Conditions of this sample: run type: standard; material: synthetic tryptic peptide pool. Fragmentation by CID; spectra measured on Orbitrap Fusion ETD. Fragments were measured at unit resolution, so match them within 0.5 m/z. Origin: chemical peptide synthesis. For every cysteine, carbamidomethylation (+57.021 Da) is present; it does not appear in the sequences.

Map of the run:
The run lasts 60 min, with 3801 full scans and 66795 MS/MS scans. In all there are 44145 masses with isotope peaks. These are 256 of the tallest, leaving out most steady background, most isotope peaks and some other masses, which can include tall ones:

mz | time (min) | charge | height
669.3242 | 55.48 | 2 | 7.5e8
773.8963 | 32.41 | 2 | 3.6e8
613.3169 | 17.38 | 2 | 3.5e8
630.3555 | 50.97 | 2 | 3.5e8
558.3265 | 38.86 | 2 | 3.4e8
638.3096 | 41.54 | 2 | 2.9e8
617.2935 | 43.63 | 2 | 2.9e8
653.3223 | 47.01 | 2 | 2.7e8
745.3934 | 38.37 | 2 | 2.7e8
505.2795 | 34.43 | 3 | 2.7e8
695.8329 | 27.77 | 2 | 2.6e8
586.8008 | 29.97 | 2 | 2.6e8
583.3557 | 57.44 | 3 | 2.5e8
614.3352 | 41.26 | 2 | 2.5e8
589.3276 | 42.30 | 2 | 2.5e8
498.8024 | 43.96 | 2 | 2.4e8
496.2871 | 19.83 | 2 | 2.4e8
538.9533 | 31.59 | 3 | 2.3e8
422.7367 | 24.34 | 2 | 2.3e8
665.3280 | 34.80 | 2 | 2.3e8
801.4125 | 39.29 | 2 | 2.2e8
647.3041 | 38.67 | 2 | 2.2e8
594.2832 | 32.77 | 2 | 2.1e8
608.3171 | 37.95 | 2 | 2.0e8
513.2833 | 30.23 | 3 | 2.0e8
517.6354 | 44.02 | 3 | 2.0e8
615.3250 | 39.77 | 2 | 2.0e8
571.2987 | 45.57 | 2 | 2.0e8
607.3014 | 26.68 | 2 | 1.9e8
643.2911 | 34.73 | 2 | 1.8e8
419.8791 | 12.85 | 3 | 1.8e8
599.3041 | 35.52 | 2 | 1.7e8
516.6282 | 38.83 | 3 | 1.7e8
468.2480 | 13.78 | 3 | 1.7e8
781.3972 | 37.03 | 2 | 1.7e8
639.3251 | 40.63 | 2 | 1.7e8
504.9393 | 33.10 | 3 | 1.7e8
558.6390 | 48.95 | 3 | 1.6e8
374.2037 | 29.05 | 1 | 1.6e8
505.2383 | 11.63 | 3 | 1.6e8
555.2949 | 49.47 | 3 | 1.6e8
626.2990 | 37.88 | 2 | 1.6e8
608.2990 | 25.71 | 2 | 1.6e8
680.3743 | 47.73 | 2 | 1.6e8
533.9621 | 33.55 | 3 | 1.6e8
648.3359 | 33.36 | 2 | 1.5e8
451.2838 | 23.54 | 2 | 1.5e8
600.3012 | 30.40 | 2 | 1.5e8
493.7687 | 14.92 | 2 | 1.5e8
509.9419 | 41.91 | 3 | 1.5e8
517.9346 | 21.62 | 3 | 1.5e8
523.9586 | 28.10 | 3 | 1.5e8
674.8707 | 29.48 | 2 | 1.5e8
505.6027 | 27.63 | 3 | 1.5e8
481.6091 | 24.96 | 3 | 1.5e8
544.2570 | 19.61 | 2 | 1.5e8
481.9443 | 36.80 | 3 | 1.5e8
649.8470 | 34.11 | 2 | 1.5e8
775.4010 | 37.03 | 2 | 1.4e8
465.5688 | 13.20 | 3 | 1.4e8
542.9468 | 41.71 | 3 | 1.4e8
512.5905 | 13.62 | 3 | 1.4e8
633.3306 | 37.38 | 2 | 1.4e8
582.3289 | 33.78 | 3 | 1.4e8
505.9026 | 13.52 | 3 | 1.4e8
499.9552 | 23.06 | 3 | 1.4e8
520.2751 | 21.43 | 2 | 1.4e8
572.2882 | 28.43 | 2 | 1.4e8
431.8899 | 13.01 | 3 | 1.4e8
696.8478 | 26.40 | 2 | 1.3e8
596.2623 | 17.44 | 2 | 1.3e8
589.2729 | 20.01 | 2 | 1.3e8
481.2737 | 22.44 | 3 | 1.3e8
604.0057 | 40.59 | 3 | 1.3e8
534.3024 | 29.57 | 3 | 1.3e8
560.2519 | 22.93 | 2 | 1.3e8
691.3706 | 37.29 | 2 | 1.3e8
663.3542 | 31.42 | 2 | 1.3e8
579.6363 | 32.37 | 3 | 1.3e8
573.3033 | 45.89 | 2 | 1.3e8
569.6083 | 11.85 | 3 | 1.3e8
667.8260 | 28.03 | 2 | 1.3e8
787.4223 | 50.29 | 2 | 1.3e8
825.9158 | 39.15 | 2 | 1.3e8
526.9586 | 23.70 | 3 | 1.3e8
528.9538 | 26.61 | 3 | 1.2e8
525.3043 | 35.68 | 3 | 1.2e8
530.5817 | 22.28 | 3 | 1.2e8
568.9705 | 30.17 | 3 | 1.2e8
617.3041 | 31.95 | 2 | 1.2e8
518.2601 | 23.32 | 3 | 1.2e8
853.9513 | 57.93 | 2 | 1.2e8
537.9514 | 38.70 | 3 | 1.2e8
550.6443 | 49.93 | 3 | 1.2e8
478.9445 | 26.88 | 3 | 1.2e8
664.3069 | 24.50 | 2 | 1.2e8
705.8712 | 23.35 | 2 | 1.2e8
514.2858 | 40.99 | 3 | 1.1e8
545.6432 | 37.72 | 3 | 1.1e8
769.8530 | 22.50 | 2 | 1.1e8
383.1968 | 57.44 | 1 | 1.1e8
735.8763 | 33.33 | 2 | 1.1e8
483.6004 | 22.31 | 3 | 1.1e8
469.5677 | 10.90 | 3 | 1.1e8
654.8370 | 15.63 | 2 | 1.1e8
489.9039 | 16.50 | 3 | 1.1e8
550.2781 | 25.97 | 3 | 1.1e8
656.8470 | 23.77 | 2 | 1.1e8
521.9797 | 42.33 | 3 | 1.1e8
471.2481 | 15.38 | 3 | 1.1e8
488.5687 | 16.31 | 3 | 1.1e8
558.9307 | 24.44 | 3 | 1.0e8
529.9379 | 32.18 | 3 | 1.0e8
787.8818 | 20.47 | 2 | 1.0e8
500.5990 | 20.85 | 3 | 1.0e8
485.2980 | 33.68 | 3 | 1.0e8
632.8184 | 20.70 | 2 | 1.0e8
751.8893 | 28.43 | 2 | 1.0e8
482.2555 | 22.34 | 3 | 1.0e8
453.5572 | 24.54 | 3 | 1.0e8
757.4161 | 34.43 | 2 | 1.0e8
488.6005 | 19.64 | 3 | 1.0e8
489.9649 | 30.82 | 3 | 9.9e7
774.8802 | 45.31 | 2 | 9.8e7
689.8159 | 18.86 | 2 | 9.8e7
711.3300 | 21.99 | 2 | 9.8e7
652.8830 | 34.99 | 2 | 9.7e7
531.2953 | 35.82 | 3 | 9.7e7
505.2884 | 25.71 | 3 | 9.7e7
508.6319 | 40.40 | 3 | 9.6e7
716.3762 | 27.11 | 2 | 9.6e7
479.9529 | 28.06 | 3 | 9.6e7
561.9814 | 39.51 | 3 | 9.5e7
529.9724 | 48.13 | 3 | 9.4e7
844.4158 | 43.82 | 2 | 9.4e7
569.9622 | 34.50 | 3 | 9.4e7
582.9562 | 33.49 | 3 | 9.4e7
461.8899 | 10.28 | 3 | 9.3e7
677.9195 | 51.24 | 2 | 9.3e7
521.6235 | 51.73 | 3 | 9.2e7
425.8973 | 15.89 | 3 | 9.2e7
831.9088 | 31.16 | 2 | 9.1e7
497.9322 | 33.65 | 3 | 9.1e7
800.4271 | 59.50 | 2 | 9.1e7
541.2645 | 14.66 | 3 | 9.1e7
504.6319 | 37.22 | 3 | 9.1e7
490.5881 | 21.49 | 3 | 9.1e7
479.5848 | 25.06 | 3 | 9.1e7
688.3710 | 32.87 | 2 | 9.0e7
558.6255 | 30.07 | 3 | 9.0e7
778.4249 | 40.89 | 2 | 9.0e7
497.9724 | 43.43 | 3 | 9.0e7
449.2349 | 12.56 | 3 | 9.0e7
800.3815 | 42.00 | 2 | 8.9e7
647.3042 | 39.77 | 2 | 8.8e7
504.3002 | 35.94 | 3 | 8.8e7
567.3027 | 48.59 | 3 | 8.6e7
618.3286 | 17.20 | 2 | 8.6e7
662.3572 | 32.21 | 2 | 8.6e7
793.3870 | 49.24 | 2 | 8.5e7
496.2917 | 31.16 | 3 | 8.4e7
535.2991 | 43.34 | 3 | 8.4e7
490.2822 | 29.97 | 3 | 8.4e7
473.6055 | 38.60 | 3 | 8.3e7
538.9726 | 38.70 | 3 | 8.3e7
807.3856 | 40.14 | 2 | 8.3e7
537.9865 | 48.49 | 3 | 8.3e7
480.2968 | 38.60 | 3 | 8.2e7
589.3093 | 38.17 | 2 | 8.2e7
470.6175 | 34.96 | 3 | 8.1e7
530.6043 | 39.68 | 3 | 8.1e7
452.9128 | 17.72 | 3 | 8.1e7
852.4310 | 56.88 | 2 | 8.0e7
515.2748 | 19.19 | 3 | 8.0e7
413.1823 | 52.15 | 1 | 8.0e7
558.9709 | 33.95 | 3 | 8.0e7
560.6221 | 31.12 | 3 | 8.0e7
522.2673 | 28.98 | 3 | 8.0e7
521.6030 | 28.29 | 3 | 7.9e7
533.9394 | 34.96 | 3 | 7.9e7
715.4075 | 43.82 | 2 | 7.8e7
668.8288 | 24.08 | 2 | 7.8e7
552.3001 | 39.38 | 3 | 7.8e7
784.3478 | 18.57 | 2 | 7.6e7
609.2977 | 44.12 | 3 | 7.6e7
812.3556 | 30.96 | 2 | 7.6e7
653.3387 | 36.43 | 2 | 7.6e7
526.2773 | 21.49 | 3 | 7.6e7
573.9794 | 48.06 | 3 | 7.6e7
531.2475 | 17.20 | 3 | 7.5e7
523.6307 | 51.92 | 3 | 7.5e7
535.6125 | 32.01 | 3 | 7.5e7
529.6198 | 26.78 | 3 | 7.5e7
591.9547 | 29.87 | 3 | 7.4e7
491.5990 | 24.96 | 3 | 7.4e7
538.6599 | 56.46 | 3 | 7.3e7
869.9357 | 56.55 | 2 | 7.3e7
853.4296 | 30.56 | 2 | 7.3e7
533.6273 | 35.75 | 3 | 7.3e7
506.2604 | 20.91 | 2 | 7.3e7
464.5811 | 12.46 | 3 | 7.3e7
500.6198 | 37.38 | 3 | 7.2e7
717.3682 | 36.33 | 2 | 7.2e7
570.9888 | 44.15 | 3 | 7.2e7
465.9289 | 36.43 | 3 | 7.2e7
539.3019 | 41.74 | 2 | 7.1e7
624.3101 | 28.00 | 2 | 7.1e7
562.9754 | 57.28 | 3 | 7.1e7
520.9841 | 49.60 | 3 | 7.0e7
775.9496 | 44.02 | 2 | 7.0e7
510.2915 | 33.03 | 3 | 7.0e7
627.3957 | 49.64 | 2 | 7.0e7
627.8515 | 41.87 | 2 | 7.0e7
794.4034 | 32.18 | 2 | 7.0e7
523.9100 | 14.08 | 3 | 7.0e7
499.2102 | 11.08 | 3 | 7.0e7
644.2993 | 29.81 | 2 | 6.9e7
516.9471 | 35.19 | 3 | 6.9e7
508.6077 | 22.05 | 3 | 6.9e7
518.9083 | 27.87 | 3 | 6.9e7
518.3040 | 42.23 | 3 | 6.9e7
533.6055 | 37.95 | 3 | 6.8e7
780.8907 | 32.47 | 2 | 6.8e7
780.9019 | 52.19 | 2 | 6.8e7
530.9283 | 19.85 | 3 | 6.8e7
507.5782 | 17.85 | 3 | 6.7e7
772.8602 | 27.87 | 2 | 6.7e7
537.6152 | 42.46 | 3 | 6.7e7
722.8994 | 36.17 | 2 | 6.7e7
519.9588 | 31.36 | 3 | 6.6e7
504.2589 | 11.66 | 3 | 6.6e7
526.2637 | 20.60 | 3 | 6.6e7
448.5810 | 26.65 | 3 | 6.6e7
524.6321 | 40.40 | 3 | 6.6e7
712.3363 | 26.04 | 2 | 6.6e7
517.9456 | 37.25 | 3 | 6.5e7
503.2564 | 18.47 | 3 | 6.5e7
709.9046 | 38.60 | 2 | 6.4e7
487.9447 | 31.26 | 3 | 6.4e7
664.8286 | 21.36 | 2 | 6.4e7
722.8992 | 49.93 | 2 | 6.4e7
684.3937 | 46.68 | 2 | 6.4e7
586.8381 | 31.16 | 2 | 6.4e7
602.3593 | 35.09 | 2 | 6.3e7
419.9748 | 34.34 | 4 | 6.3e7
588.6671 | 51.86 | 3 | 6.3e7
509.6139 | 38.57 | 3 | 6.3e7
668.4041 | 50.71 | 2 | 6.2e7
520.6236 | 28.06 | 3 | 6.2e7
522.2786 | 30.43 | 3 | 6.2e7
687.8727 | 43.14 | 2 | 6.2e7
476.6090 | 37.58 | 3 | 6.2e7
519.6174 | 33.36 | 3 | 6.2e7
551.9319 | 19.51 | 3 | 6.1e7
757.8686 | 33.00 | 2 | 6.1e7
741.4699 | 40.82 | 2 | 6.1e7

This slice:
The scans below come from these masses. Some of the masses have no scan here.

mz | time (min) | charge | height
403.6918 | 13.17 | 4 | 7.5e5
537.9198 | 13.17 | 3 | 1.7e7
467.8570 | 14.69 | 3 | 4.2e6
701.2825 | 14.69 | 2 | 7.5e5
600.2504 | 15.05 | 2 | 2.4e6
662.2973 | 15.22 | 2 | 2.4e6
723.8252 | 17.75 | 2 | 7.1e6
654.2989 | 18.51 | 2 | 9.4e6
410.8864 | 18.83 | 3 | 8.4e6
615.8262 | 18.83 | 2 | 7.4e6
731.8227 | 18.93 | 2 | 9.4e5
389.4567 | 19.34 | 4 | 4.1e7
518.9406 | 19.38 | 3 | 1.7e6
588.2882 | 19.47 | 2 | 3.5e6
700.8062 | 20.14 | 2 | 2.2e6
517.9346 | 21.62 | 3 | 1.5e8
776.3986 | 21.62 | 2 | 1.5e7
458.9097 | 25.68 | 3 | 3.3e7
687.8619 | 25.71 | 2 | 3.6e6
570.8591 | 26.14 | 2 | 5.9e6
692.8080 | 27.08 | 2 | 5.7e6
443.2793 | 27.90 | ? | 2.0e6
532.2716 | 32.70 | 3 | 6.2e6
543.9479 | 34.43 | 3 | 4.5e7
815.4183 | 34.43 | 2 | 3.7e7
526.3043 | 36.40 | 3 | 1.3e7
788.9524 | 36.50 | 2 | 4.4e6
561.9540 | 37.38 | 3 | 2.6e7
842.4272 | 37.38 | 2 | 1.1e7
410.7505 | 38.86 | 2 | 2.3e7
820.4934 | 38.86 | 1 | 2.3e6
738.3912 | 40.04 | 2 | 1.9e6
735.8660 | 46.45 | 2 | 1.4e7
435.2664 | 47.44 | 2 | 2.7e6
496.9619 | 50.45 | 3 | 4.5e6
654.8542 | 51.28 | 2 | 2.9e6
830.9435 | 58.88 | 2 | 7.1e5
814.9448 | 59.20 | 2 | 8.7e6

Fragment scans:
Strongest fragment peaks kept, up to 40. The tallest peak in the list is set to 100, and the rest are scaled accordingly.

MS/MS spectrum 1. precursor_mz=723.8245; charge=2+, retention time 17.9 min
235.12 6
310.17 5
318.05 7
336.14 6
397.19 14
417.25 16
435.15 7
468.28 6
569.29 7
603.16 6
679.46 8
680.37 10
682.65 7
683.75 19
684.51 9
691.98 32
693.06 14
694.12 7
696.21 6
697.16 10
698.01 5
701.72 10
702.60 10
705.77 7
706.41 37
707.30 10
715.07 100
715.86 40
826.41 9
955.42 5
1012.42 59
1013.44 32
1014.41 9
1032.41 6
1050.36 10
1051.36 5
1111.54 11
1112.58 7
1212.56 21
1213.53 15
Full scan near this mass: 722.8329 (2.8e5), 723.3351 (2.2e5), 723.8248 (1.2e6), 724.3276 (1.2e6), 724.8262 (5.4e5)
First choice: SM(ox)TVGEEQTASYK
Probability correct: 99%
Fragment annotation:
235.12 → b(2)
310.17 → y(2)
318.05 → b(3)-H2O
336.14 → b(3)
397.19 → y(3)
417.25 → b(4)-H2O
435.15 → b(4)
468.28 → y(4)
569.29 → y(5)
603.16 → b(6)-H2O
679.46 → y(6)-H2O
680.37 → y(12)++ or y(6)-NH3
697.16 → y(6)
698.01 → y(6) M+1
715.07 → p-H2O++
826.41 → y(7)
955.42 → y(8)
1012.42 → y(9)
1013.44 → y(9) M+1
1032.41 → b(10)-H2O
1050.36 → b(10)
1051.36 → b(10) M+1
1111.54 → y(10)
1112.58 → y(10) M+1
1212.56 → y(11)
1213.53 → y(11) M+1

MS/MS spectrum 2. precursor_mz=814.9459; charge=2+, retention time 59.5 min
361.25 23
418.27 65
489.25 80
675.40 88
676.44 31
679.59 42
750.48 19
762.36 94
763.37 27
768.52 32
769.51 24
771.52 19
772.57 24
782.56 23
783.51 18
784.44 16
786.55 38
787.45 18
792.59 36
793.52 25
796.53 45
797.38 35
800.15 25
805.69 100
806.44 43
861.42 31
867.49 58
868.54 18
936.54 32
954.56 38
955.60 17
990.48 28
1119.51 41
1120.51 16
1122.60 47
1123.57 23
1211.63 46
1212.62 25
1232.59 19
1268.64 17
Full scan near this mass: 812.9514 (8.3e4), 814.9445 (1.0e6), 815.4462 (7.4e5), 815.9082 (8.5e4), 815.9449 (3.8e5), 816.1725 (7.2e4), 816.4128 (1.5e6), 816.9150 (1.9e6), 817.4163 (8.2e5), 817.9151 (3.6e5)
First choice: VLALLEEVSWAGWR
Probability correct: 99%
Fragment annotation:
361.25 → y(2)
418.27 → y(3)
489.25 → y(4)
675.40 → y(5)
676.44 → y(5) M+1
750.48 → b(7)-H2O
762.36 → y(6)
763.37 → y(6) M+1
768.52 → b(7)
805.69 → p-H2O++
861.42 → y(7)
867.49 → b(8)
868.54 → b(8) M+1
936.54 → b(9)-H2O
954.56 → b(9)
955.60 → b(9) M+1
990.48 → y(8)
1119.51 → y(9)
1120.51 → y(9) M+1
1122.60 → b(10)-H2O
1123.57 → b(10)-H2O M+1
1211.63 → b(11)
1212.62 → b(11) M+1
1232.59 → y(10)
1268.64 → b(12)

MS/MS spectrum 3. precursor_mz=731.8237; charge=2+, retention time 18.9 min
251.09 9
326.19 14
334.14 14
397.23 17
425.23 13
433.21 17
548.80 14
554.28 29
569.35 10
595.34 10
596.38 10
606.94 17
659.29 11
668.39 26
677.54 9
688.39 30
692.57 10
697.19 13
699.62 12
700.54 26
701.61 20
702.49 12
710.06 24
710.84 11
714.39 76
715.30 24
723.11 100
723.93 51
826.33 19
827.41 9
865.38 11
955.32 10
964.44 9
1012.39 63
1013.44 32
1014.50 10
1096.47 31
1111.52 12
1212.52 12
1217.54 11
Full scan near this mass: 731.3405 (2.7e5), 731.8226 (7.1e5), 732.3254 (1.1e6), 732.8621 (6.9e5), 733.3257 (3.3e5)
Compared with scan 1, the neutral mass is about 16.00 Da heavier. Shared peaks include scan 1's y(3), y(5), y(6), y(7), y(8), y(9), y(10) and y(11). Moved by the same mass: that scan's b(2) to 251.09.
First choice: SM(diox)TVGEEQTASYK
Probability correct: 90%
Fragment annotation:
251.09 → b(2)
334.14 → b(3)-H2O
397.23 → y(3)
433.21 → b(4)-H2O
569.35 → y(5)
606.94 → y(11)++
688.39 → y(12)++
697.19 → y(6)
723.11 → p-H2O++
826.33 → y(7)
827.41 → y(7) M+1
955.32 → y(8)
1012.39 → y(9)
1013.44 → y(9) M+1
1111.52 → y(10)
1212.52 → y(11)

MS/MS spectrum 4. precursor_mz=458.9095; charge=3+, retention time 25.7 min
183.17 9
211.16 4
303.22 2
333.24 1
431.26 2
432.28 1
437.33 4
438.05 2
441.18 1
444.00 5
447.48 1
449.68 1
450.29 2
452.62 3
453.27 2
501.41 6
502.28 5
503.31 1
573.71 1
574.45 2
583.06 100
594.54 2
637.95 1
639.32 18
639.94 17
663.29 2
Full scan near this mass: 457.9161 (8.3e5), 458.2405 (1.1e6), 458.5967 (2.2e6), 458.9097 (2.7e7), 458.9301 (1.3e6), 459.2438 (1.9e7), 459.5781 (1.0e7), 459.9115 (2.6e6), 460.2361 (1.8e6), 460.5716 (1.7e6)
First choice: PLYDRLDAQGAR
Probability correct: 99%
Fragment annotation:
183.17 → a(2)
211.16 → b(2)
437.33 → b(7)++
444.00 → y(8)++
501.41 → y(9)++
583.06 → y(10)++
639.32 → y(11)++

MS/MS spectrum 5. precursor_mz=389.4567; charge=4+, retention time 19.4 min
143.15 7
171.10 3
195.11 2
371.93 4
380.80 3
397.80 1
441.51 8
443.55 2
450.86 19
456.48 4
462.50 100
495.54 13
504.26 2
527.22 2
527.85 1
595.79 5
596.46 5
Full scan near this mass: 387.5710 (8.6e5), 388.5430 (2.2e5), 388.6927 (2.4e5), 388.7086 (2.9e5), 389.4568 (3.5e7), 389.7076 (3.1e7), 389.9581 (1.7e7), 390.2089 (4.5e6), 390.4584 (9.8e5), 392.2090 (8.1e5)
First choice: AVGHHGDGPRPWLR
Probability correct: 90%
Fragment annotation:
143.15 → a(2)
171.10 → b(2)
441.51 → y(7)++
443.55 → y(11)+++
462.50 → y(12)+++
495.54 → y(13)+++
595.79 → y(10)++

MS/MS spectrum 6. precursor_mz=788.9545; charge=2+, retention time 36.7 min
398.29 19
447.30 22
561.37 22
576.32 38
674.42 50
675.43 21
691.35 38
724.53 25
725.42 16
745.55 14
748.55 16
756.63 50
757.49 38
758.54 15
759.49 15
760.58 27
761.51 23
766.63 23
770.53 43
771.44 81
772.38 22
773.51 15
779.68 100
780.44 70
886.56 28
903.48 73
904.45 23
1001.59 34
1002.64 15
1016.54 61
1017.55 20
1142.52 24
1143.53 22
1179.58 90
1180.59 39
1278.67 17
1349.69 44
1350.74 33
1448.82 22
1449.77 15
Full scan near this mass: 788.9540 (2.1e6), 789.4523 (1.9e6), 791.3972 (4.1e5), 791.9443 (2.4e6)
First choice: KVAVYIIVDESNVK
Probability correct: 99%
Fragment annotation:
398.29 → b(4)
447.30 → y(4)
561.37 → b(5)
576.32 → y(5)
674.42 → b(6)
675.43 → b(6) M+1
691.35 → y(6)
779.68 → p-H2O++
886.56 → b(8)
903.48 → y(8)
904.45 → y(8) M+1
1001.59 → b(9)
1002.64 → b(9) M+1
1016.54 → y(9)
1017.55 → y(9) M+1
1179.58 → y(10)
1180.59 → y(10) M+1
1278.67 → y(11)
1349.69 → y(12)
1350.74 → y(12) M+1
1448.82 → y(13)
1449.77 → y(13) M+1

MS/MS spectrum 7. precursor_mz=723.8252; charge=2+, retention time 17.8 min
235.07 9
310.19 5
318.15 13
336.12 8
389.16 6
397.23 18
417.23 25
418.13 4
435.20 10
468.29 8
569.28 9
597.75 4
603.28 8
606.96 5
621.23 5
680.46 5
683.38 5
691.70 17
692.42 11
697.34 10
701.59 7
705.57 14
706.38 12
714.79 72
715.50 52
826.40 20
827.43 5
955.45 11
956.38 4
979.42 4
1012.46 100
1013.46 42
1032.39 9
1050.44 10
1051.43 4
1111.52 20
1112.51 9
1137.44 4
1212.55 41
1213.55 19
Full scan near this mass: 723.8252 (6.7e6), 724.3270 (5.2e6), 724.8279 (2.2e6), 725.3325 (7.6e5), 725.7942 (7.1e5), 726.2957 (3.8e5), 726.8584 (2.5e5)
Same precursor as scan 1 and at about the same time. Recurring here: that scan's y(4), y(5), y(6), y(7), y(8), y(9), y(10) and y(11).
First choice: SM(ox)TVGEEQTASYK
Probability correct: 99%
Fragment annotation:
235.07 → b(2)
310.19 → y(2)
318.15 → b(3)-H2O
336.12 → b(3)
397.23 → y(3)
417.23 → b(4)-H2O
435.20 → b(4)
468.29 → y(4)
569.28 → y(5)
597.75 → y(11)-H2O++
603.28 → b(6)-H2O
606.96 → y(11)++
621.23 → b(6)
697.34 → y(6)
714.79 → p-H2O++
826.40 → y(7)
827.43 → y(7) M+1
955.45 → y(8)
956.38 → y(8) M+1
979.42 → b(9)
1012.46 → y(9)
1013.46 → y(9) M+1
1032.39 → b(10)-H2O
1050.44 → b(10)
1051.43 → b(10) M+1
1111.52 → y(10)
1112.51 → y(10) M+1
1137.44 → b(11)
1212.55 → y(11)
1213.55 → y(11) M+1

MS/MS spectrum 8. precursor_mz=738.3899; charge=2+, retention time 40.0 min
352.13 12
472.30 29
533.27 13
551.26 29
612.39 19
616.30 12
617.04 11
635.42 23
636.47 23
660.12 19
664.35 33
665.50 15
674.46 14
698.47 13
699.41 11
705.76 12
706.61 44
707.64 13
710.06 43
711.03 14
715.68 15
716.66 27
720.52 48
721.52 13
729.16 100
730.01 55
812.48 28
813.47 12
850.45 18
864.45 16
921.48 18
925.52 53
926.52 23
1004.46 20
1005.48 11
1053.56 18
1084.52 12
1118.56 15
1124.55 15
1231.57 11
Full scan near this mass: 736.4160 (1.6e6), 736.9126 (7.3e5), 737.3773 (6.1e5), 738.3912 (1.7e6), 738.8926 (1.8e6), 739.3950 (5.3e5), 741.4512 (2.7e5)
First choice: VQNKAASLIQAM(ox)W
Probability correct: 99%
Fragment annotation:
352.13 → y(2)
533.27 → y(4)-H2O
551.26 → y(4)
612.39 → b(6)
636.47 → b(12)++
664.35 → y(5)
665.50 → y(5) M+1
699.41 → b(7)
729.16 → p-H2O++
812.48 → b(8)
813.47 → b(8) M+1
864.45 → y(7)
925.52 → b(9)
926.52 → b(9) M+1
1053.56 → b(10)
1124.55 → b(11)

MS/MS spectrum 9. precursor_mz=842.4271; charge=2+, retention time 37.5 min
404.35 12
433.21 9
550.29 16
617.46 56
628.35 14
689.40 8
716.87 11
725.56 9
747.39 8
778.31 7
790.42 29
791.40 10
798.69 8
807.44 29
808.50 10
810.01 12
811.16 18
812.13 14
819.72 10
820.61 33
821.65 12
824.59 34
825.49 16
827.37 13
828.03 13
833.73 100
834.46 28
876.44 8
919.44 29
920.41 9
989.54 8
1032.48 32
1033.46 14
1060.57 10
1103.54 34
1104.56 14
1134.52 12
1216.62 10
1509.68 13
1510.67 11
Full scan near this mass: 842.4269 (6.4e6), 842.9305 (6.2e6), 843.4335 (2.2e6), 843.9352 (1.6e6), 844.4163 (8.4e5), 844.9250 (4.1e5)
First choice: SFSELALETRFNNR
Probability correct: 90%
Fragment annotation:
433.21 → b(4)-H2O
550.29 → y(4)
617.46 → y(10)++
689.40 → y(5)-NH3 or b(12)-H2O++
725.56 → y(12)++
798.69 → y(13)++
807.44 → y(6)
808.50 → y(6) M+1
833.73 → p-H2O++
919.44 → y(7)-NH3
920.41 → y(7)-NH3 M+1
1032.48 → y(8)-NH3
1033.46 → y(8)-NH3 M+1
1103.54 → y(9)-NH3
1104.56 → y(9)-NH3 M+1
1134.52 → b(10)
1216.62 → y(10)-NH3
1509.68 → b(13)
1510.67 → b(13) M+1

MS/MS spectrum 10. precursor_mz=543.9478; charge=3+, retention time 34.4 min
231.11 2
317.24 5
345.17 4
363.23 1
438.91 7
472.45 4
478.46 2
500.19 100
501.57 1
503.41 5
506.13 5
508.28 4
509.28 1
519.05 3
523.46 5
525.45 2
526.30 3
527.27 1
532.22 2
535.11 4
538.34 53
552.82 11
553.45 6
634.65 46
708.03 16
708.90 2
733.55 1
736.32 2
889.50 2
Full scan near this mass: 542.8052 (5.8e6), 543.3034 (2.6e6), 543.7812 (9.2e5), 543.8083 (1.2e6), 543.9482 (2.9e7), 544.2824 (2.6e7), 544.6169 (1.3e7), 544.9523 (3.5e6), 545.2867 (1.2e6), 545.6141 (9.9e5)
First choice: GGTFYVEPAERYIK
Probability correct: 90%
Fragment annotation:
345.17 → b(4)-H2O
438.91 → y(7)++
472.45 → y(11)+++
500.19 → y(12)-H2O+++
503.41 → y(8)++
506.13 → y(12)+++
508.28 → b(5)-H2O
509.28 → b(5)-H2O M+1
538.34 → p-H2O+++
552.82 → y(9)++
634.65 → y(10)++
708.03 → y(11)++

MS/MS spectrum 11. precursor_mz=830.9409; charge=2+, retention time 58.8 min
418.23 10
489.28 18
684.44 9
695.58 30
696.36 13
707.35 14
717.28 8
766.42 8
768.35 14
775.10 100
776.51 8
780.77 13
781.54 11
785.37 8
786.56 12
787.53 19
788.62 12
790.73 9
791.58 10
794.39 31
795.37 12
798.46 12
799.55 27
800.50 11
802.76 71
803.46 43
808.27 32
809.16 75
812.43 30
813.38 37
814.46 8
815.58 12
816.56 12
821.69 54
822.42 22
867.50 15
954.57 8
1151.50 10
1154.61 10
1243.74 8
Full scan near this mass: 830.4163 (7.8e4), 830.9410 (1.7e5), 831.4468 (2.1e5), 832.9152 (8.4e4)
Relative to scan 2, this peptide measures about 31.99 Da heavier. The peaks in common include that scan's b(7), b(8), b(9), y(3) and y(4). Moved by the same mass: scan 2's b(11) to 1243.74, y(5) to 707.35, y(6) to 794.39, y(9) to 1151.50.
First choice: VLALLEEVSW(diox)AGWR
Probability correct: 90%
Fragment annotation:
418.23 → y(3)
489.28 → y(4)
707.35 → y(5)
768.35 → b(7)
776.51 → y(6)-H2O
794.39 → y(6)
795.37 → y(6) M+1
821.69 → p-H2O++
867.50 → b(8)
954.57 → b(9)
1151.50 → y(9)
1154.61 → b(10)-H2O
1243.74 → b(11)

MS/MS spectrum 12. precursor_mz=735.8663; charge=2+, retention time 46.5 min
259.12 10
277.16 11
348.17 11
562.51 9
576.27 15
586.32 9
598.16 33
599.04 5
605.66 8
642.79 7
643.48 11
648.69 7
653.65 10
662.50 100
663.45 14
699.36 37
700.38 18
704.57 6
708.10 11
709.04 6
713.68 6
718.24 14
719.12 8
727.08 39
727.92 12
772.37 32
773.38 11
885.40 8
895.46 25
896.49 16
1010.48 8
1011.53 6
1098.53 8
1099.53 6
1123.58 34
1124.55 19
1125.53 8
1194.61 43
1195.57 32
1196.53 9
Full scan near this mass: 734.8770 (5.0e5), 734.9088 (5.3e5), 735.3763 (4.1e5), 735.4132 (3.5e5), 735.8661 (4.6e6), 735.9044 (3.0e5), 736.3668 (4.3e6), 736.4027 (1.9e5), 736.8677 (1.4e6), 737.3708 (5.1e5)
First choice: DAWGRLPVDLAEE
Probability correct: 99%
Fragment annotation:
259.12 → y(2)-H2O
277.16 → y(2)
348.17 → y(3)
562.51 → b(10)++
576.27 → y(5)
586.32 → b(5)
598.16 → b(11)++
642.79 → y(11)++
662.50 → b(12)++
699.36 → b(6)
700.38 → b(6) M+1
727.08 → p-H2O++
772.37 → y(7)
773.38 → y(7) M+1
885.40 → y(8)
895.46 → b(8)
896.49 → b(8) M+1
1010.48 → b(9)
1098.53 → y(10)
1099.53 → y(10) M+1
1123.58 → b(10)
1124.55 → b(10) M+1
1194.61 → b(11)
1195.57 → b(11) M+1

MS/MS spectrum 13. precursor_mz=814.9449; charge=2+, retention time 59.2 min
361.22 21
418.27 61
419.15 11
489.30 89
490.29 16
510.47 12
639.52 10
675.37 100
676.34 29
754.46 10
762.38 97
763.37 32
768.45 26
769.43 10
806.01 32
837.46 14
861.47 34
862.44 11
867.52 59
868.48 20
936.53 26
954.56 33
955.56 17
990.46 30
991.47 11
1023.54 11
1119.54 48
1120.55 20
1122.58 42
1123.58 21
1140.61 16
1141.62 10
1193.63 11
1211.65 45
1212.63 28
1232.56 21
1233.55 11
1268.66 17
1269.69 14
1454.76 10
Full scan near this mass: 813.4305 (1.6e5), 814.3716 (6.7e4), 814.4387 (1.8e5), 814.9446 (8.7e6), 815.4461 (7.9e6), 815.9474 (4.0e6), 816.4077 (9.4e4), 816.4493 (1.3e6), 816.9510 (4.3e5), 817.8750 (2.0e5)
Same precursor as scan 2 and at about the same time. Shared peaks include scan 2's y(3), y(4), y(5), y(6), y(7), y(8), y(9) and y(10).
First choice: VLALLEEVSWAGWR
Probability correct: 99%
Fragment annotation:
361.22 → y(2)
418.27 → y(3)
419.15 → y(3) M+1
489.30 → y(4)
490.29 → y(4) M+1
510.47 → b(5)
639.52 → b(6)
675.37 → y(5)
676.34 → y(5) M+1
762.38 → y(6)
763.37 → y(6) M+1
768.45 → b(7)
769.43 → b(7) M+1
806.01 → p-H2O++
861.47 → y(7)
862.44 → y(7) M+1
867.52 → b(8)
868.48 → b(8) M+1
936.53 → b(9)-H2O
954.56 → b(9)
955.56 → b(9) M+1
990.46 → y(8)
991.47 → y(8) M+1
1119.54 → y(9)
1120.55 → y(9) M+1
1122.58 → b(10)-H2O
1123.58 → b(10)-H2O M+1
1140.61 → b(10)
1141.62 → b(10) M+1
1193.63 → b(11)-H2O
1211.65 → b(11)
1212.63 → b(11) M+1
1232.56 → y(10)
1233.55 → y(10) M+1
1268.66 → b(12)
1269.69 → b(12) M+1
1454.76 → b(13)

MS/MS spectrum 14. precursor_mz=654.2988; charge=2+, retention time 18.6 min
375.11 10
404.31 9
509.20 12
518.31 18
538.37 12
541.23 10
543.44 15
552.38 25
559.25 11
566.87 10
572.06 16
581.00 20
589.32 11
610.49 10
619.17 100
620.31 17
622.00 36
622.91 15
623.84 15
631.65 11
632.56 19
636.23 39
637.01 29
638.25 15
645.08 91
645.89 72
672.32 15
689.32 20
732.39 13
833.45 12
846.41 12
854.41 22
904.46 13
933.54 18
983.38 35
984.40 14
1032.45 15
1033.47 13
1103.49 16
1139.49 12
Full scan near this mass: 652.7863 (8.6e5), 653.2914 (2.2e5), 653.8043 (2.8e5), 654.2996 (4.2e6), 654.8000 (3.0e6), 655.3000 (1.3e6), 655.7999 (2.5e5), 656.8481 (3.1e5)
First choice: MGADSNITNKAGE
Probability correct: 99%
Fragment annotation:
375.11 → b(4)
404.31 → y(4)
518.31 → y(5)
552.38 → b(11)++
559.25 → b(6)-NH3
619.17 → y(6)
620.31 → y(6) M+1
645.08 → p-H2O++
672.32 → b(7)-NH3
689.32 → b(7)
732.39 → y(7)
846.41 → y(8)
904.46 → b(9)
933.54 → y(9)
1032.45 → b(10)
1103.49 → b(11)

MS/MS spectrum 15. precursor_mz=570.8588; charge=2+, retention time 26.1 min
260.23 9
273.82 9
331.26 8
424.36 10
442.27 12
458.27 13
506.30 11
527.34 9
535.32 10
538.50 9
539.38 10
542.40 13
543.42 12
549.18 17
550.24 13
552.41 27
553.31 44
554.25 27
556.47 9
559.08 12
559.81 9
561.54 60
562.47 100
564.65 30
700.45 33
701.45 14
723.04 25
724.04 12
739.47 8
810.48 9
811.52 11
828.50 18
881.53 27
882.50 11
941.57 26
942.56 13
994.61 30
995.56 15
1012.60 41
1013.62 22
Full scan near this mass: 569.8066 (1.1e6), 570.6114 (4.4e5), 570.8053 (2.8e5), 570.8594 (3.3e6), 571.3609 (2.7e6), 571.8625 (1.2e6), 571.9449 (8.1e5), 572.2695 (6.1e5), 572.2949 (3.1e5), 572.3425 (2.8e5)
First choice: KALQGQLAALK
Probability correct: 99%
Fragment annotation:
260.23 → y(2)
331.26 → y(3)
424.36 → b(4)-NH3
561.54 → p-H2O++
700.45 → y(7)
701.45 → y(7) M+1
739.47 → b(7)
810.48 → b(8)
811.52 → y(8)-NH3
828.50 → y(8)
881.53 → b(9)
882.50 → b(9) M+1
941.57 → y(9)
942.56 → y(9) M+1
994.61 → b(10)
1012.60 → y(10)
1013.62 → y(10) M+1

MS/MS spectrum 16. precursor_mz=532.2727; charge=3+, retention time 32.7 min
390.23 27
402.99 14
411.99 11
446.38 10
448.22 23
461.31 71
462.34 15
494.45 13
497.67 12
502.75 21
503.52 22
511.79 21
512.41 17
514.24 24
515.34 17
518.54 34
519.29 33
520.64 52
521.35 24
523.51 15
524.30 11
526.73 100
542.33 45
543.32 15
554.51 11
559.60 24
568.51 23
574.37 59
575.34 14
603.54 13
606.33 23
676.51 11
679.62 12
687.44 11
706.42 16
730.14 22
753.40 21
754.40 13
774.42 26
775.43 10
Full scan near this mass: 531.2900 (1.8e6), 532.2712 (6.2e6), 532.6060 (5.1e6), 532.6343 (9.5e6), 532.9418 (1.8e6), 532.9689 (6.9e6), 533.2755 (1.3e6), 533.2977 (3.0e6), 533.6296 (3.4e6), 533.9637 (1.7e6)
First choice: unassigned

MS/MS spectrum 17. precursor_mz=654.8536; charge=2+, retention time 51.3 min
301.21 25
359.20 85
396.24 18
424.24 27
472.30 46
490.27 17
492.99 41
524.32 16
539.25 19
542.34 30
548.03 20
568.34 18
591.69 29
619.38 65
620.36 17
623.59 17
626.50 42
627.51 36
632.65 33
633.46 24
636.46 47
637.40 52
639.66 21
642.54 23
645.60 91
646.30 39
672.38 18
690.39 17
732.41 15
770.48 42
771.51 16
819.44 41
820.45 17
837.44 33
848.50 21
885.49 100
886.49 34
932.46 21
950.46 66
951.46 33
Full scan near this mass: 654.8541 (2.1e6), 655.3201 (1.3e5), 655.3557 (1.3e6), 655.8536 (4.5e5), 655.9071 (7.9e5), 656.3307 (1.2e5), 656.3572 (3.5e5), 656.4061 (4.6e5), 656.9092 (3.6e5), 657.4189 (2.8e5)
First choice: DVAGFSIFIPSR
Probability correct: 99%
Fragment annotation:
359.20 → y(3)
472.30 → y(4)
490.27 → b(5)
548.03 → y(10)++
619.38 → y(5)
620.36 → y(5) M+1
645.60 → p-H2O++
672.38 → b(7)-H2O
690.39 → b(7)
732.41 → y(6)
819.44 → y(7)
820.45 → y(7) M+1
837.44 → b(8)
932.46 → b(9)-H2O
950.46 → b(9)
951.46 → b(9) M+1

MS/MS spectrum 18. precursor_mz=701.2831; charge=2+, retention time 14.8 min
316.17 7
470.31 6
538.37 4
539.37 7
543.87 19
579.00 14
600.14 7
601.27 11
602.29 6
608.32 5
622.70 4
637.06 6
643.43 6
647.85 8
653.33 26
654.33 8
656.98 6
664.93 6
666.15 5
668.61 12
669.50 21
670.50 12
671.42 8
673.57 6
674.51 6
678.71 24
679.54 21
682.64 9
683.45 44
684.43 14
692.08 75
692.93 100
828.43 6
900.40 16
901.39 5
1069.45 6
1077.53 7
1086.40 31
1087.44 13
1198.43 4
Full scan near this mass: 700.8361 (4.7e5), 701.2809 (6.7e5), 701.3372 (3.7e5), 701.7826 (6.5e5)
First choice: WEGEGEEDHEGK
Probability correct: 99%
Fragment annotation:
470.31 → y(4)
543.87 → y(10)++
608.32 → y(11)++
692.08 → p-H2O++
900.40 → y(8)
901.39 → y(8) M+1
1086.40 → y(10)
1087.44 → y(10) M+1

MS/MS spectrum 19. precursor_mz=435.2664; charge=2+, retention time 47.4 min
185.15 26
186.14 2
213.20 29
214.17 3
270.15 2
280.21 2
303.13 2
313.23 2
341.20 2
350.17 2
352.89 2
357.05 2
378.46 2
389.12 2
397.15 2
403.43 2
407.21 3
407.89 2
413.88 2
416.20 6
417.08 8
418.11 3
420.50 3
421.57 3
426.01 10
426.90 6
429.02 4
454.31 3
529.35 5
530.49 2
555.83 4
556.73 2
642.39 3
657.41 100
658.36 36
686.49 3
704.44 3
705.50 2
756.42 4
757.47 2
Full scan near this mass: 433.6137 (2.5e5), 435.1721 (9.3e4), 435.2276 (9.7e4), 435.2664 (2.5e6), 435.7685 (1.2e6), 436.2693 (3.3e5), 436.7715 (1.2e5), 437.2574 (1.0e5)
First choice: IVGALLHF
Probability correct: 99%
Fragment annotation:
185.15 → a(2)
213.20 → b(2)
303.13 → y(2)
341.20 → b(4)
416.20 → y(3)
426.01 → p-H2O++
454.31 → b(5)
529.35 → y(4)
530.49 → y(4) M+1
657.41 → y(6)
658.36 → y(6) M+1
686.49 → b(7)-H2O
704.44 → b(7)
705.50 → b(7) M+1
756.42 → y(7)
757.47 → y(7) M+1

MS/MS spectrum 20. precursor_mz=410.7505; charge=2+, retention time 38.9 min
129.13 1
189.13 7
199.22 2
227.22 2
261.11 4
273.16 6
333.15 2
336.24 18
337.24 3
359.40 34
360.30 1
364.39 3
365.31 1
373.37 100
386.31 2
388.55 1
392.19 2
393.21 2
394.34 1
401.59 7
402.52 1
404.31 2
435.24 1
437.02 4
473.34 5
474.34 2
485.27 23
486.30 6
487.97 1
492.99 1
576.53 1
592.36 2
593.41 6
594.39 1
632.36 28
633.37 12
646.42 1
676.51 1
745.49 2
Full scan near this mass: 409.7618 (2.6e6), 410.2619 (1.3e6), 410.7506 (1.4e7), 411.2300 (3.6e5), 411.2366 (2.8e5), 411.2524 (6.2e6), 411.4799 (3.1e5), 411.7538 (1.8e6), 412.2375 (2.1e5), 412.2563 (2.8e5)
First choice: SGKLVFLG
Probability correct: 99%
Fragment annotation:
189.13 → y(2)
273.16 → b(3)
336.24 → y(3)
373.37 → b(7)++
485.27 → b(5)
486.30 → b(5) M+1
632.36 → b(6)
633.37 → b(6) M+1
745.49 → b(7)

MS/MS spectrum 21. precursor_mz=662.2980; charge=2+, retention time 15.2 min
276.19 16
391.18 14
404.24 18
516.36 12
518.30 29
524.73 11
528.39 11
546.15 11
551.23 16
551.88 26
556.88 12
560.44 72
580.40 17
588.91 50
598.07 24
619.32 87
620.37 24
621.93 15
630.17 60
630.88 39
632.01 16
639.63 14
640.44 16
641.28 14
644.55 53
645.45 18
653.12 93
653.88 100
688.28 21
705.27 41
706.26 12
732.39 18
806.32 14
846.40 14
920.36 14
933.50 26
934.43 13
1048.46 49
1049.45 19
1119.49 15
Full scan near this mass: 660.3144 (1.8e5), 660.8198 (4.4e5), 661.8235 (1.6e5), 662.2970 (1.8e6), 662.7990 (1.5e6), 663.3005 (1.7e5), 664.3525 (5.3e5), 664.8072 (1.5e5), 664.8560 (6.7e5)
Compared with scan 14, the neutral mass is about 16.00 Da heavier. Recurring here: scan 14's y(4), y(5), y(6), y(7), y(8) and y(9). Moved by the same mass: scan 14's b(4) to 391.18, b(7) to 705.27, b(9) to 920.36.
First choice: M(ox)GADSNITNKAGE
Probability correct: 99%
Fragment annotation:
276.19 → y(3) or b(3)
391.18 → b(4)
404.24 → y(4)
518.30 → y(5)
524.73 → y(10)++ or b(10)++
560.44 → y(11)++ or b(11)++
588.91 → y(12)++ or b(12)++
619.32 → y(6)
620.37 → y(6) M+1
653.12 → p-H2O++
688.28 → b(7)-NH3
705.27 → b(7)
706.26 → b(7) M+1
732.39 → y(7)
806.32 → b(8)
846.40 → y(8)
920.36 → b(9)
933.50 → y(9)
934.43 → y(9) M+1
1048.46 → y(10)
1049.45 → y(10) M+1
1119.49 → b(11) or y(11)

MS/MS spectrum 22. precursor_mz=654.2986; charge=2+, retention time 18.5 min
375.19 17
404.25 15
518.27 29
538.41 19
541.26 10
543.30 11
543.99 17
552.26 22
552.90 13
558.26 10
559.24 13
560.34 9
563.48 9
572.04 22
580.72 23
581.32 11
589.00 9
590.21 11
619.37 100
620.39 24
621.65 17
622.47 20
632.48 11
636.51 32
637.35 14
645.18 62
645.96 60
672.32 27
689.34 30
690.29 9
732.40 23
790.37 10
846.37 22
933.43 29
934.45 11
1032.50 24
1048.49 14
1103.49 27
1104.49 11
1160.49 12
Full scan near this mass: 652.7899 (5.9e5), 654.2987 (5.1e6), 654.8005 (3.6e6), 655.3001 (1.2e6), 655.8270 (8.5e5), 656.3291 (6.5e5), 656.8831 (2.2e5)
The same precursor as scan 14 and at about the same time. The peaks in common include scan 14's b(10), b(11), y(4), y(5), y(6), y(7), y(8) and y(9).
First choice: MGADSNITNKAGE
Probability correct: 99%
Fragment annotation:
375.19 → b(4)
404.25 → y(4)
518.27 → y(5)
558.26 → b(6)-H2O
559.24 → b(6)-NH3
589.00 → y(12)++
619.37 → y(6)
620.39 → y(6) M+1
645.18 → p-H2O++
672.32 → b(7)-NH3
689.34 → b(7)
690.29 → b(7) M+1
732.40 → y(7)
790.37 → b(8)
846.37 → y(8)
933.43 → y(9)
934.45 → y(9) M+1
1032.50 → b(10)
1048.49 → y(10)
1103.49 → b(11)
1104.49 → b(11) M+1
1160.49 → b(12)

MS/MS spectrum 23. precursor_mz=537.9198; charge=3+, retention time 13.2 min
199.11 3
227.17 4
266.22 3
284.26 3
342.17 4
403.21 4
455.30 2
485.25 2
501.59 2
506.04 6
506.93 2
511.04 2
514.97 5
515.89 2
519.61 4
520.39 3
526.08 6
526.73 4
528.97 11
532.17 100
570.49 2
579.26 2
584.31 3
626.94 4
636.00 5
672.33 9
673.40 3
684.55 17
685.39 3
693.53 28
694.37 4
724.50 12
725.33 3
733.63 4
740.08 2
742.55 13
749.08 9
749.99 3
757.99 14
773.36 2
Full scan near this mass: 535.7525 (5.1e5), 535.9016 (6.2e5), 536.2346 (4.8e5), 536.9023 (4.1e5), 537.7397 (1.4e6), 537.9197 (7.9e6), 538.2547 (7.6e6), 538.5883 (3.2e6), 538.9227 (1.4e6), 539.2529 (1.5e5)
First choice: PEDLECNENVKHK
Probability correct: 99%
Fragment annotation:
199.11 → a(2)
227.17 → b(2)
266.22 → y(2)-H2O
284.26 → y(2)
342.17 → b(3)
455.30 → b(4)
514.97 → y(8)++
532.17 → p-H2O+++
579.26 → y(9)++
584.31 → b(5)
636.00 → y(10)++
684.55 → y(11)-H2O++
693.53 → y(11)++
724.50 → b(12)-H2O++
749.08 → y(12)-H2O++
757.99 → y(12)++

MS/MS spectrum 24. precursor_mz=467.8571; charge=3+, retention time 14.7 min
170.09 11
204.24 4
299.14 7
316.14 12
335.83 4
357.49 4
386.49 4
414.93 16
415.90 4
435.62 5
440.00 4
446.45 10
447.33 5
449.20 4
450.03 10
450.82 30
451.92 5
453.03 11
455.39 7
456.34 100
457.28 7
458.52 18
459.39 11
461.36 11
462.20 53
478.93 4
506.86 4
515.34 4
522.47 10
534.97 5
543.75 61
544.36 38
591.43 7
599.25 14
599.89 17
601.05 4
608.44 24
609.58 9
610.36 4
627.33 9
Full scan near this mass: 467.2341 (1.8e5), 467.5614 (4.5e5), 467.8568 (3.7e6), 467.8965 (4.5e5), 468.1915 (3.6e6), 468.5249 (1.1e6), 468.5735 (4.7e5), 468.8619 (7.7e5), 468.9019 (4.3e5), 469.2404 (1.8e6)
First choice: WEGEGEEDHEGK
Probability correct: 99%
Fragment annotation:
204.24 → y(2)
316.14 → b(2)
450.82 → y(8)++
462.20 → p-H2O+++
515.34 → y(9)++
543.75 → y(10)++
599.89 → b(10)++
608.44 → y(11)++

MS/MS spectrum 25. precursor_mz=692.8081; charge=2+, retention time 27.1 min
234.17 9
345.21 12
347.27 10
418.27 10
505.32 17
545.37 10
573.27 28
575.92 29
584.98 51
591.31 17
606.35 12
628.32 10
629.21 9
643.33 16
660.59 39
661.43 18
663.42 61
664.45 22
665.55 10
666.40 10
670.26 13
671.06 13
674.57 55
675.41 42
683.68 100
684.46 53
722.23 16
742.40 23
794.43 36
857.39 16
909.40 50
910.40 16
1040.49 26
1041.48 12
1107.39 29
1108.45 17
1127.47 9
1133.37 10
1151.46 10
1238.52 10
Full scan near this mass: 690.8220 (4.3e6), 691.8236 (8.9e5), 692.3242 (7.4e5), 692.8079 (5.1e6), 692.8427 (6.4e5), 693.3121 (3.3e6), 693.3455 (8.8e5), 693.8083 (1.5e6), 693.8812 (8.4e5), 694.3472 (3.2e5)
First choice: EQSMDMGTSALSK
Probability correct: 99%
Fragment annotation:
234.17 → y(2)
345.21 → b(3)
347.27 → y(3)
418.27 → y(4)
505.32 → y(5)
573.27 → b(5)-H2O
591.31 → b(5)
606.35 → y(6)
628.32 → y(12)++
663.42 → y(7)
664.45 → y(7) M+1
683.68 → p-H2O++
722.23 → b(6)
794.43 → y(8)
909.40 → y(9)
910.40 → y(9) M+1
1040.49 → y(10)
1041.48 → y(10) M+1
1127.47 → y(11)
1151.46 → b(11)
1238.52 → b(12)

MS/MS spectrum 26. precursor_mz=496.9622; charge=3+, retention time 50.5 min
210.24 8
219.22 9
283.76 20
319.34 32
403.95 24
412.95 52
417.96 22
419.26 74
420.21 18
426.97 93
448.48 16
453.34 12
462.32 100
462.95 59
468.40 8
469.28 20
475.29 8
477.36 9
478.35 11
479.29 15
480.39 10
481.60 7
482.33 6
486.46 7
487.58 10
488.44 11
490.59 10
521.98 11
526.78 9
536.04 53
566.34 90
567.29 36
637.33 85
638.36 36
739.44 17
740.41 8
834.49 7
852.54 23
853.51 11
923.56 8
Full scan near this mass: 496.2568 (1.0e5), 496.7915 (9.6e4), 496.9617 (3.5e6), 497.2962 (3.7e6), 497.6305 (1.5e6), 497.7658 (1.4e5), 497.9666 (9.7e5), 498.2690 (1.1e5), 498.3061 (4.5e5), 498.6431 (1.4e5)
First choice: none found

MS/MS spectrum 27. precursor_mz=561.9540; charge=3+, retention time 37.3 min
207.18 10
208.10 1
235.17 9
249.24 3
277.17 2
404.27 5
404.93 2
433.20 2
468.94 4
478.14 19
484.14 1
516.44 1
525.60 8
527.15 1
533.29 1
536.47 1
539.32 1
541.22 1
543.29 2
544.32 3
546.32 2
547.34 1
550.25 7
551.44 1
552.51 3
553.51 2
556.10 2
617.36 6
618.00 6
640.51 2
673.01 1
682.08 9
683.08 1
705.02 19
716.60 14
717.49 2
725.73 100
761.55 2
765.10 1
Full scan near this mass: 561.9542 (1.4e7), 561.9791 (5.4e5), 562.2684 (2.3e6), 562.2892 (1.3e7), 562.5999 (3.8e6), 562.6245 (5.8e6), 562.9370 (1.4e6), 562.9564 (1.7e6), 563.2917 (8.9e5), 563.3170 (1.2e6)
First choice: SFSELALETRFNNR
Probability correct: 99%
Fragment annotation:
207.18 → a(2)
235.17 → b(2)
404.27 → y(6)++
468.94 → y(7)++
478.14 → y(12)-H2O+++
525.60 → y(8)++
546.32 → b(5)-H2O
550.25 → y(4)
551.44 → y(4) M+1
682.08 → y(11)++
716.60 → y(12)-H2O++
725.73 → y(12)++

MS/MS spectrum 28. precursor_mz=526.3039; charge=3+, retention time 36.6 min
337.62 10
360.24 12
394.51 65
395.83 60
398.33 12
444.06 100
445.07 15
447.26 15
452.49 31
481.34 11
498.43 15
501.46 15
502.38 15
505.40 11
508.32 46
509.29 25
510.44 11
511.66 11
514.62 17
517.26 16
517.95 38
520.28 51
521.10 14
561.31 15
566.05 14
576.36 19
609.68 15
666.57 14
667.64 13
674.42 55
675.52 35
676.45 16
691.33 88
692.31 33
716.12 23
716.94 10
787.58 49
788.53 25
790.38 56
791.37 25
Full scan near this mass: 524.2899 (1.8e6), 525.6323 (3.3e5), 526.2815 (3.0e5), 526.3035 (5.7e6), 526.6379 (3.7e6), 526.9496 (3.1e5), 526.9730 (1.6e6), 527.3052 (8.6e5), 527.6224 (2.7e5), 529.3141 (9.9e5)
Same neutral mass as scan 6, at another charge and at about the same time. The peaks in common include that scan's b(4), b(5), b(6), y(4), y(5) and y(6).
First choice: KVAVYIIVDESNVK
Probability correct: 99%
Fragment annotation:
360.24 → y(3)
394.51 → b(7)++
395.83 → y(7)++
398.33 → b(4)
444.06 → b(8)++
447.26 → y(4)
452.49 → y(8)++
501.46 → b(9)++
520.28 → p-H2O+++
561.31 → b(5)
566.05 → b(10)++
576.36 → y(5)
609.68 → b(11)++
666.57 → b(12)++ or y(12)-H2O++
674.42 → b(6)
691.33 → y(6)
692.31 → y(6) M+1
716.12 → b(13)++ or y(13)-H2O++
787.58 → b(7)
788.53 → b(7) M+1
790.38 → y(7)
791.37 → y(7) M+1

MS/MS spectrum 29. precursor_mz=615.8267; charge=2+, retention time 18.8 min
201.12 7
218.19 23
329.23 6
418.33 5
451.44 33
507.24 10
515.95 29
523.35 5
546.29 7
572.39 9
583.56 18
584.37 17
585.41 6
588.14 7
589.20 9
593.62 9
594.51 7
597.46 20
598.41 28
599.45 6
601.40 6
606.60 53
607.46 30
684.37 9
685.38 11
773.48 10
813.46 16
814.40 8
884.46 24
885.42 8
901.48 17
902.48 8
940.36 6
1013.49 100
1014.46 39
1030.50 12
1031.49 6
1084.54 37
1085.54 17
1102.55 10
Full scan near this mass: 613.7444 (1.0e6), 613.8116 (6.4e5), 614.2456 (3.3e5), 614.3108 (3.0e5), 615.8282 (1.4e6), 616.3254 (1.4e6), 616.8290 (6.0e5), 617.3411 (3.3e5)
First choice: SLEGAARGAAEAK
Probability correct: 99%
Fragment annotation:
218.19 → y(2)
329.23 → y(3)-H2O
418.33 → y(4)
451.44 → y(10)++
515.95 → y(11)++
546.29 → y(6)
572.39 → y(12)++
606.60 → p-H2O++
684.37 → y(7)-H2O
685.38 → b(7)
773.48 → y(8)
813.46 → b(9)
814.40 → b(9) M+1
884.46 → b(10)
885.42 → b(10) M+1
901.48 → y(10)
902.48 → y(10) M+1
1013.49 → b(11)
1014.46 → b(11) M+1
1030.50 → y(11)
1031.49 → y(11) M+1
1084.54 → b(12)
1085.54 → b(12) M+1

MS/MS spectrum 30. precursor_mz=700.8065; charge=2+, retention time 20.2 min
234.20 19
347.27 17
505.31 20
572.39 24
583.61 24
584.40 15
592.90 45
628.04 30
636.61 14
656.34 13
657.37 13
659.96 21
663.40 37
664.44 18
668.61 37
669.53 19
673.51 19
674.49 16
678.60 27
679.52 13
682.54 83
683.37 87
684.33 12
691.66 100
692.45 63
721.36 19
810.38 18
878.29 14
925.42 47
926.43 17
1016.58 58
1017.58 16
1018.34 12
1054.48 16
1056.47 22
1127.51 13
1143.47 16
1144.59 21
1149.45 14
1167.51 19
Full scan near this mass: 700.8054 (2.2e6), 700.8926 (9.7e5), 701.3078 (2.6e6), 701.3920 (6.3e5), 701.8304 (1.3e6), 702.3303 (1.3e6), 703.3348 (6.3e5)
Relative to scan 25, the neutral mass is about 16.00 Da heavier. Recurring here: scan 25's y(2), y(3), y(5) and y(7). Shifted by that mass: that scan's b(11) to 1167.51, y(8) to 810.38, y(9) to 925.42, y(10) to 1056.47, y(11) to 1143.47.
First choice: EQSMDM(ox)GTSALSK
Probability correct: 99%
Fragment annotation:
234.20 → y(2)
347.27 → y(3)
505.31 → y(5)
572.39 → y(11)++
663.40 → y(7)
664.44 → y(7) M+1
691.66 → p-H2O++
810.38 → y(8)
878.29 → b(8)-H2O
925.42 → y(9)
926.43 → y(9) M+1
1054.48 → b(10)
1056.47 → y(10)
1143.47 → y(11)
1149.45 → b(11)-H2O
1167.51 → b(11)

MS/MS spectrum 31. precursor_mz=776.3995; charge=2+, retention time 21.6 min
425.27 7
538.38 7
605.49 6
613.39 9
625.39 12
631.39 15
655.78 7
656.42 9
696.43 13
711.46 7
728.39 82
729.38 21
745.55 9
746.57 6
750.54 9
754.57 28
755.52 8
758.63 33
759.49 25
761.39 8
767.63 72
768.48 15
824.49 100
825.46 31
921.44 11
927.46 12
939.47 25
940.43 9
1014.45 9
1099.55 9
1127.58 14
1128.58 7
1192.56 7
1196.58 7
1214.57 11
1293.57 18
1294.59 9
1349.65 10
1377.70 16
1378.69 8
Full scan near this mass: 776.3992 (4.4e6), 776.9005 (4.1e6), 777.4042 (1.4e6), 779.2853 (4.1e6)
First choice: LQTNRDGAASLSYR
Probability correct: 99%
Fragment annotation:
425.27 → y(3)
538.38 → y(4)
605.49 → y(11)++
613.39 → b(5)
625.39 → y(5)
655.78 → y(12)++
696.43 → y(6)
711.46 → b(6)-NH3
728.39 → b(6)
729.38 → b(6) M+1
767.63 → p-H2O++
824.49 → y(8)
825.46 → y(8) M+1
921.44 → y(9)-H2O
927.46 → b(9)
939.47 → y(9)
940.43 → y(9) M+1
1014.45 → b(10)
1127.58 → b(11)
1128.58 → b(11) M+1
1192.56 → y(11)-NH3
1196.58 → b(12)-H2O
1214.57 → b(12)
1293.57 → y(12)-NH3
1294.59 → y(12)-NH3 M+1
1377.70 → b(13)
1378.69 → b(13) M+1

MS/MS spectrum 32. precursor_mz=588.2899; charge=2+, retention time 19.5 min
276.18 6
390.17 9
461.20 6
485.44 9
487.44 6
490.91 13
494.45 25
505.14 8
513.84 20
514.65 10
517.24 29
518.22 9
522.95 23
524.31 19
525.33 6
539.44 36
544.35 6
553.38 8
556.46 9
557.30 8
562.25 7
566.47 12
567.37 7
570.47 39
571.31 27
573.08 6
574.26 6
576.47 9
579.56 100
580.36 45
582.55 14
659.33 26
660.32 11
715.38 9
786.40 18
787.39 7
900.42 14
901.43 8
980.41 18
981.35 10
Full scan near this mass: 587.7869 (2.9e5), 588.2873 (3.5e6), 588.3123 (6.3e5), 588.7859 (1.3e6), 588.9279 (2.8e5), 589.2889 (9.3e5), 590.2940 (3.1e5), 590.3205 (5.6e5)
First choice: SDRASPTANSGL
Probability correct: 99%
Fragment annotation:
276.18 → y(3)
390.17 → y(4)
461.20 → y(5)
487.44 → y(10)++
494.45 → b(10)++
517.24 → b(5)
518.22 → b(5) M+1
522.95 → b(11)++
544.35 → y(6)-H2O
562.25 → y(6)
579.56 → p-H2O++
659.33 → y(7)
660.32 → y(7) M+1
715.38 → b(7)
786.40 → b(8)
787.39 → b(8) M+1
900.42 → b(9)
901.43 → b(9) M+1

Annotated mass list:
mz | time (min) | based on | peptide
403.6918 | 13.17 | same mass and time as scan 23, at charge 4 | PEDLECNENVKHK
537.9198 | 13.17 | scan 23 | PEDLECNENVKHK
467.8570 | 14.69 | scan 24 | WEGEGEEDHEGK
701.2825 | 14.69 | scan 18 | WEGEGEEDHEGK
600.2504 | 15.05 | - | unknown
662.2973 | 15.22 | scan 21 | M(ox)GADSNITNKAGE
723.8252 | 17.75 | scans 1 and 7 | SM(ox)TVGEEQTASYK
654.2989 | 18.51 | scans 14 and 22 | MGADSNITNKAGE
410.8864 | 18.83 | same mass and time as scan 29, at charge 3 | SLEGAARGAAEAK
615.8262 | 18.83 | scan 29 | SLEGAARGAAEAK
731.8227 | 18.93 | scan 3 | SM(diox)TVGEEQTASYK
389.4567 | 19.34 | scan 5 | AVGHHGDGPRPWLR
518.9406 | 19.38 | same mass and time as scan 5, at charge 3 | AVGHHGDGPRPWLR
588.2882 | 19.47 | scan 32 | SDRASPTANSGL
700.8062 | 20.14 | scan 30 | EQSMDM(ox)GTSALSK
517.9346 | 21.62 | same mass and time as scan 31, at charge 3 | LQTNRDGAASLSYR
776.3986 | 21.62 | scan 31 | LQTNRDGAASLSYR
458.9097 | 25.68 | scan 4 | PLYDRLDAQGAR
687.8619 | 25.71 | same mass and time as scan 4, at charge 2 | PLYDRLDAQGAR
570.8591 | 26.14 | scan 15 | KALQGQLAALK
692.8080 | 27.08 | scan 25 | EQSMDMGTSALSK
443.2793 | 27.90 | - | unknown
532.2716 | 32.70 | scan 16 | unknown
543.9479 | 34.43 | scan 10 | GGTFYVEPAERYIK
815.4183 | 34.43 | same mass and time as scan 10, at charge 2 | GGTFYVEPAERYIK
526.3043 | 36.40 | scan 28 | KVAVYIIVDESNVK
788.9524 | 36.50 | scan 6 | KVAVYIIVDESNVK
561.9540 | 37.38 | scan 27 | SFSELALETRFNNR
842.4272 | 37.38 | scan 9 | SFSELALETRFNNR
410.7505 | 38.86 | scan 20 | SGKLVFLG
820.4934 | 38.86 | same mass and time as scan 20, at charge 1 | SGKLVFLG
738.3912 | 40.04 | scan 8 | VQNKAASLIQAM(ox)W
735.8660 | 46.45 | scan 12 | DAWGRLPVDLAEE
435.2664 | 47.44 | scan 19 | IVGALLHF
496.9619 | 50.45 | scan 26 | unknown
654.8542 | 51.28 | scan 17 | DVAGFSIFIPSR
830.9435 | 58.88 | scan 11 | VLALLEEVSW(diox)AGWR
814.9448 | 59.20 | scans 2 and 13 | VLALLEEVSWAGWR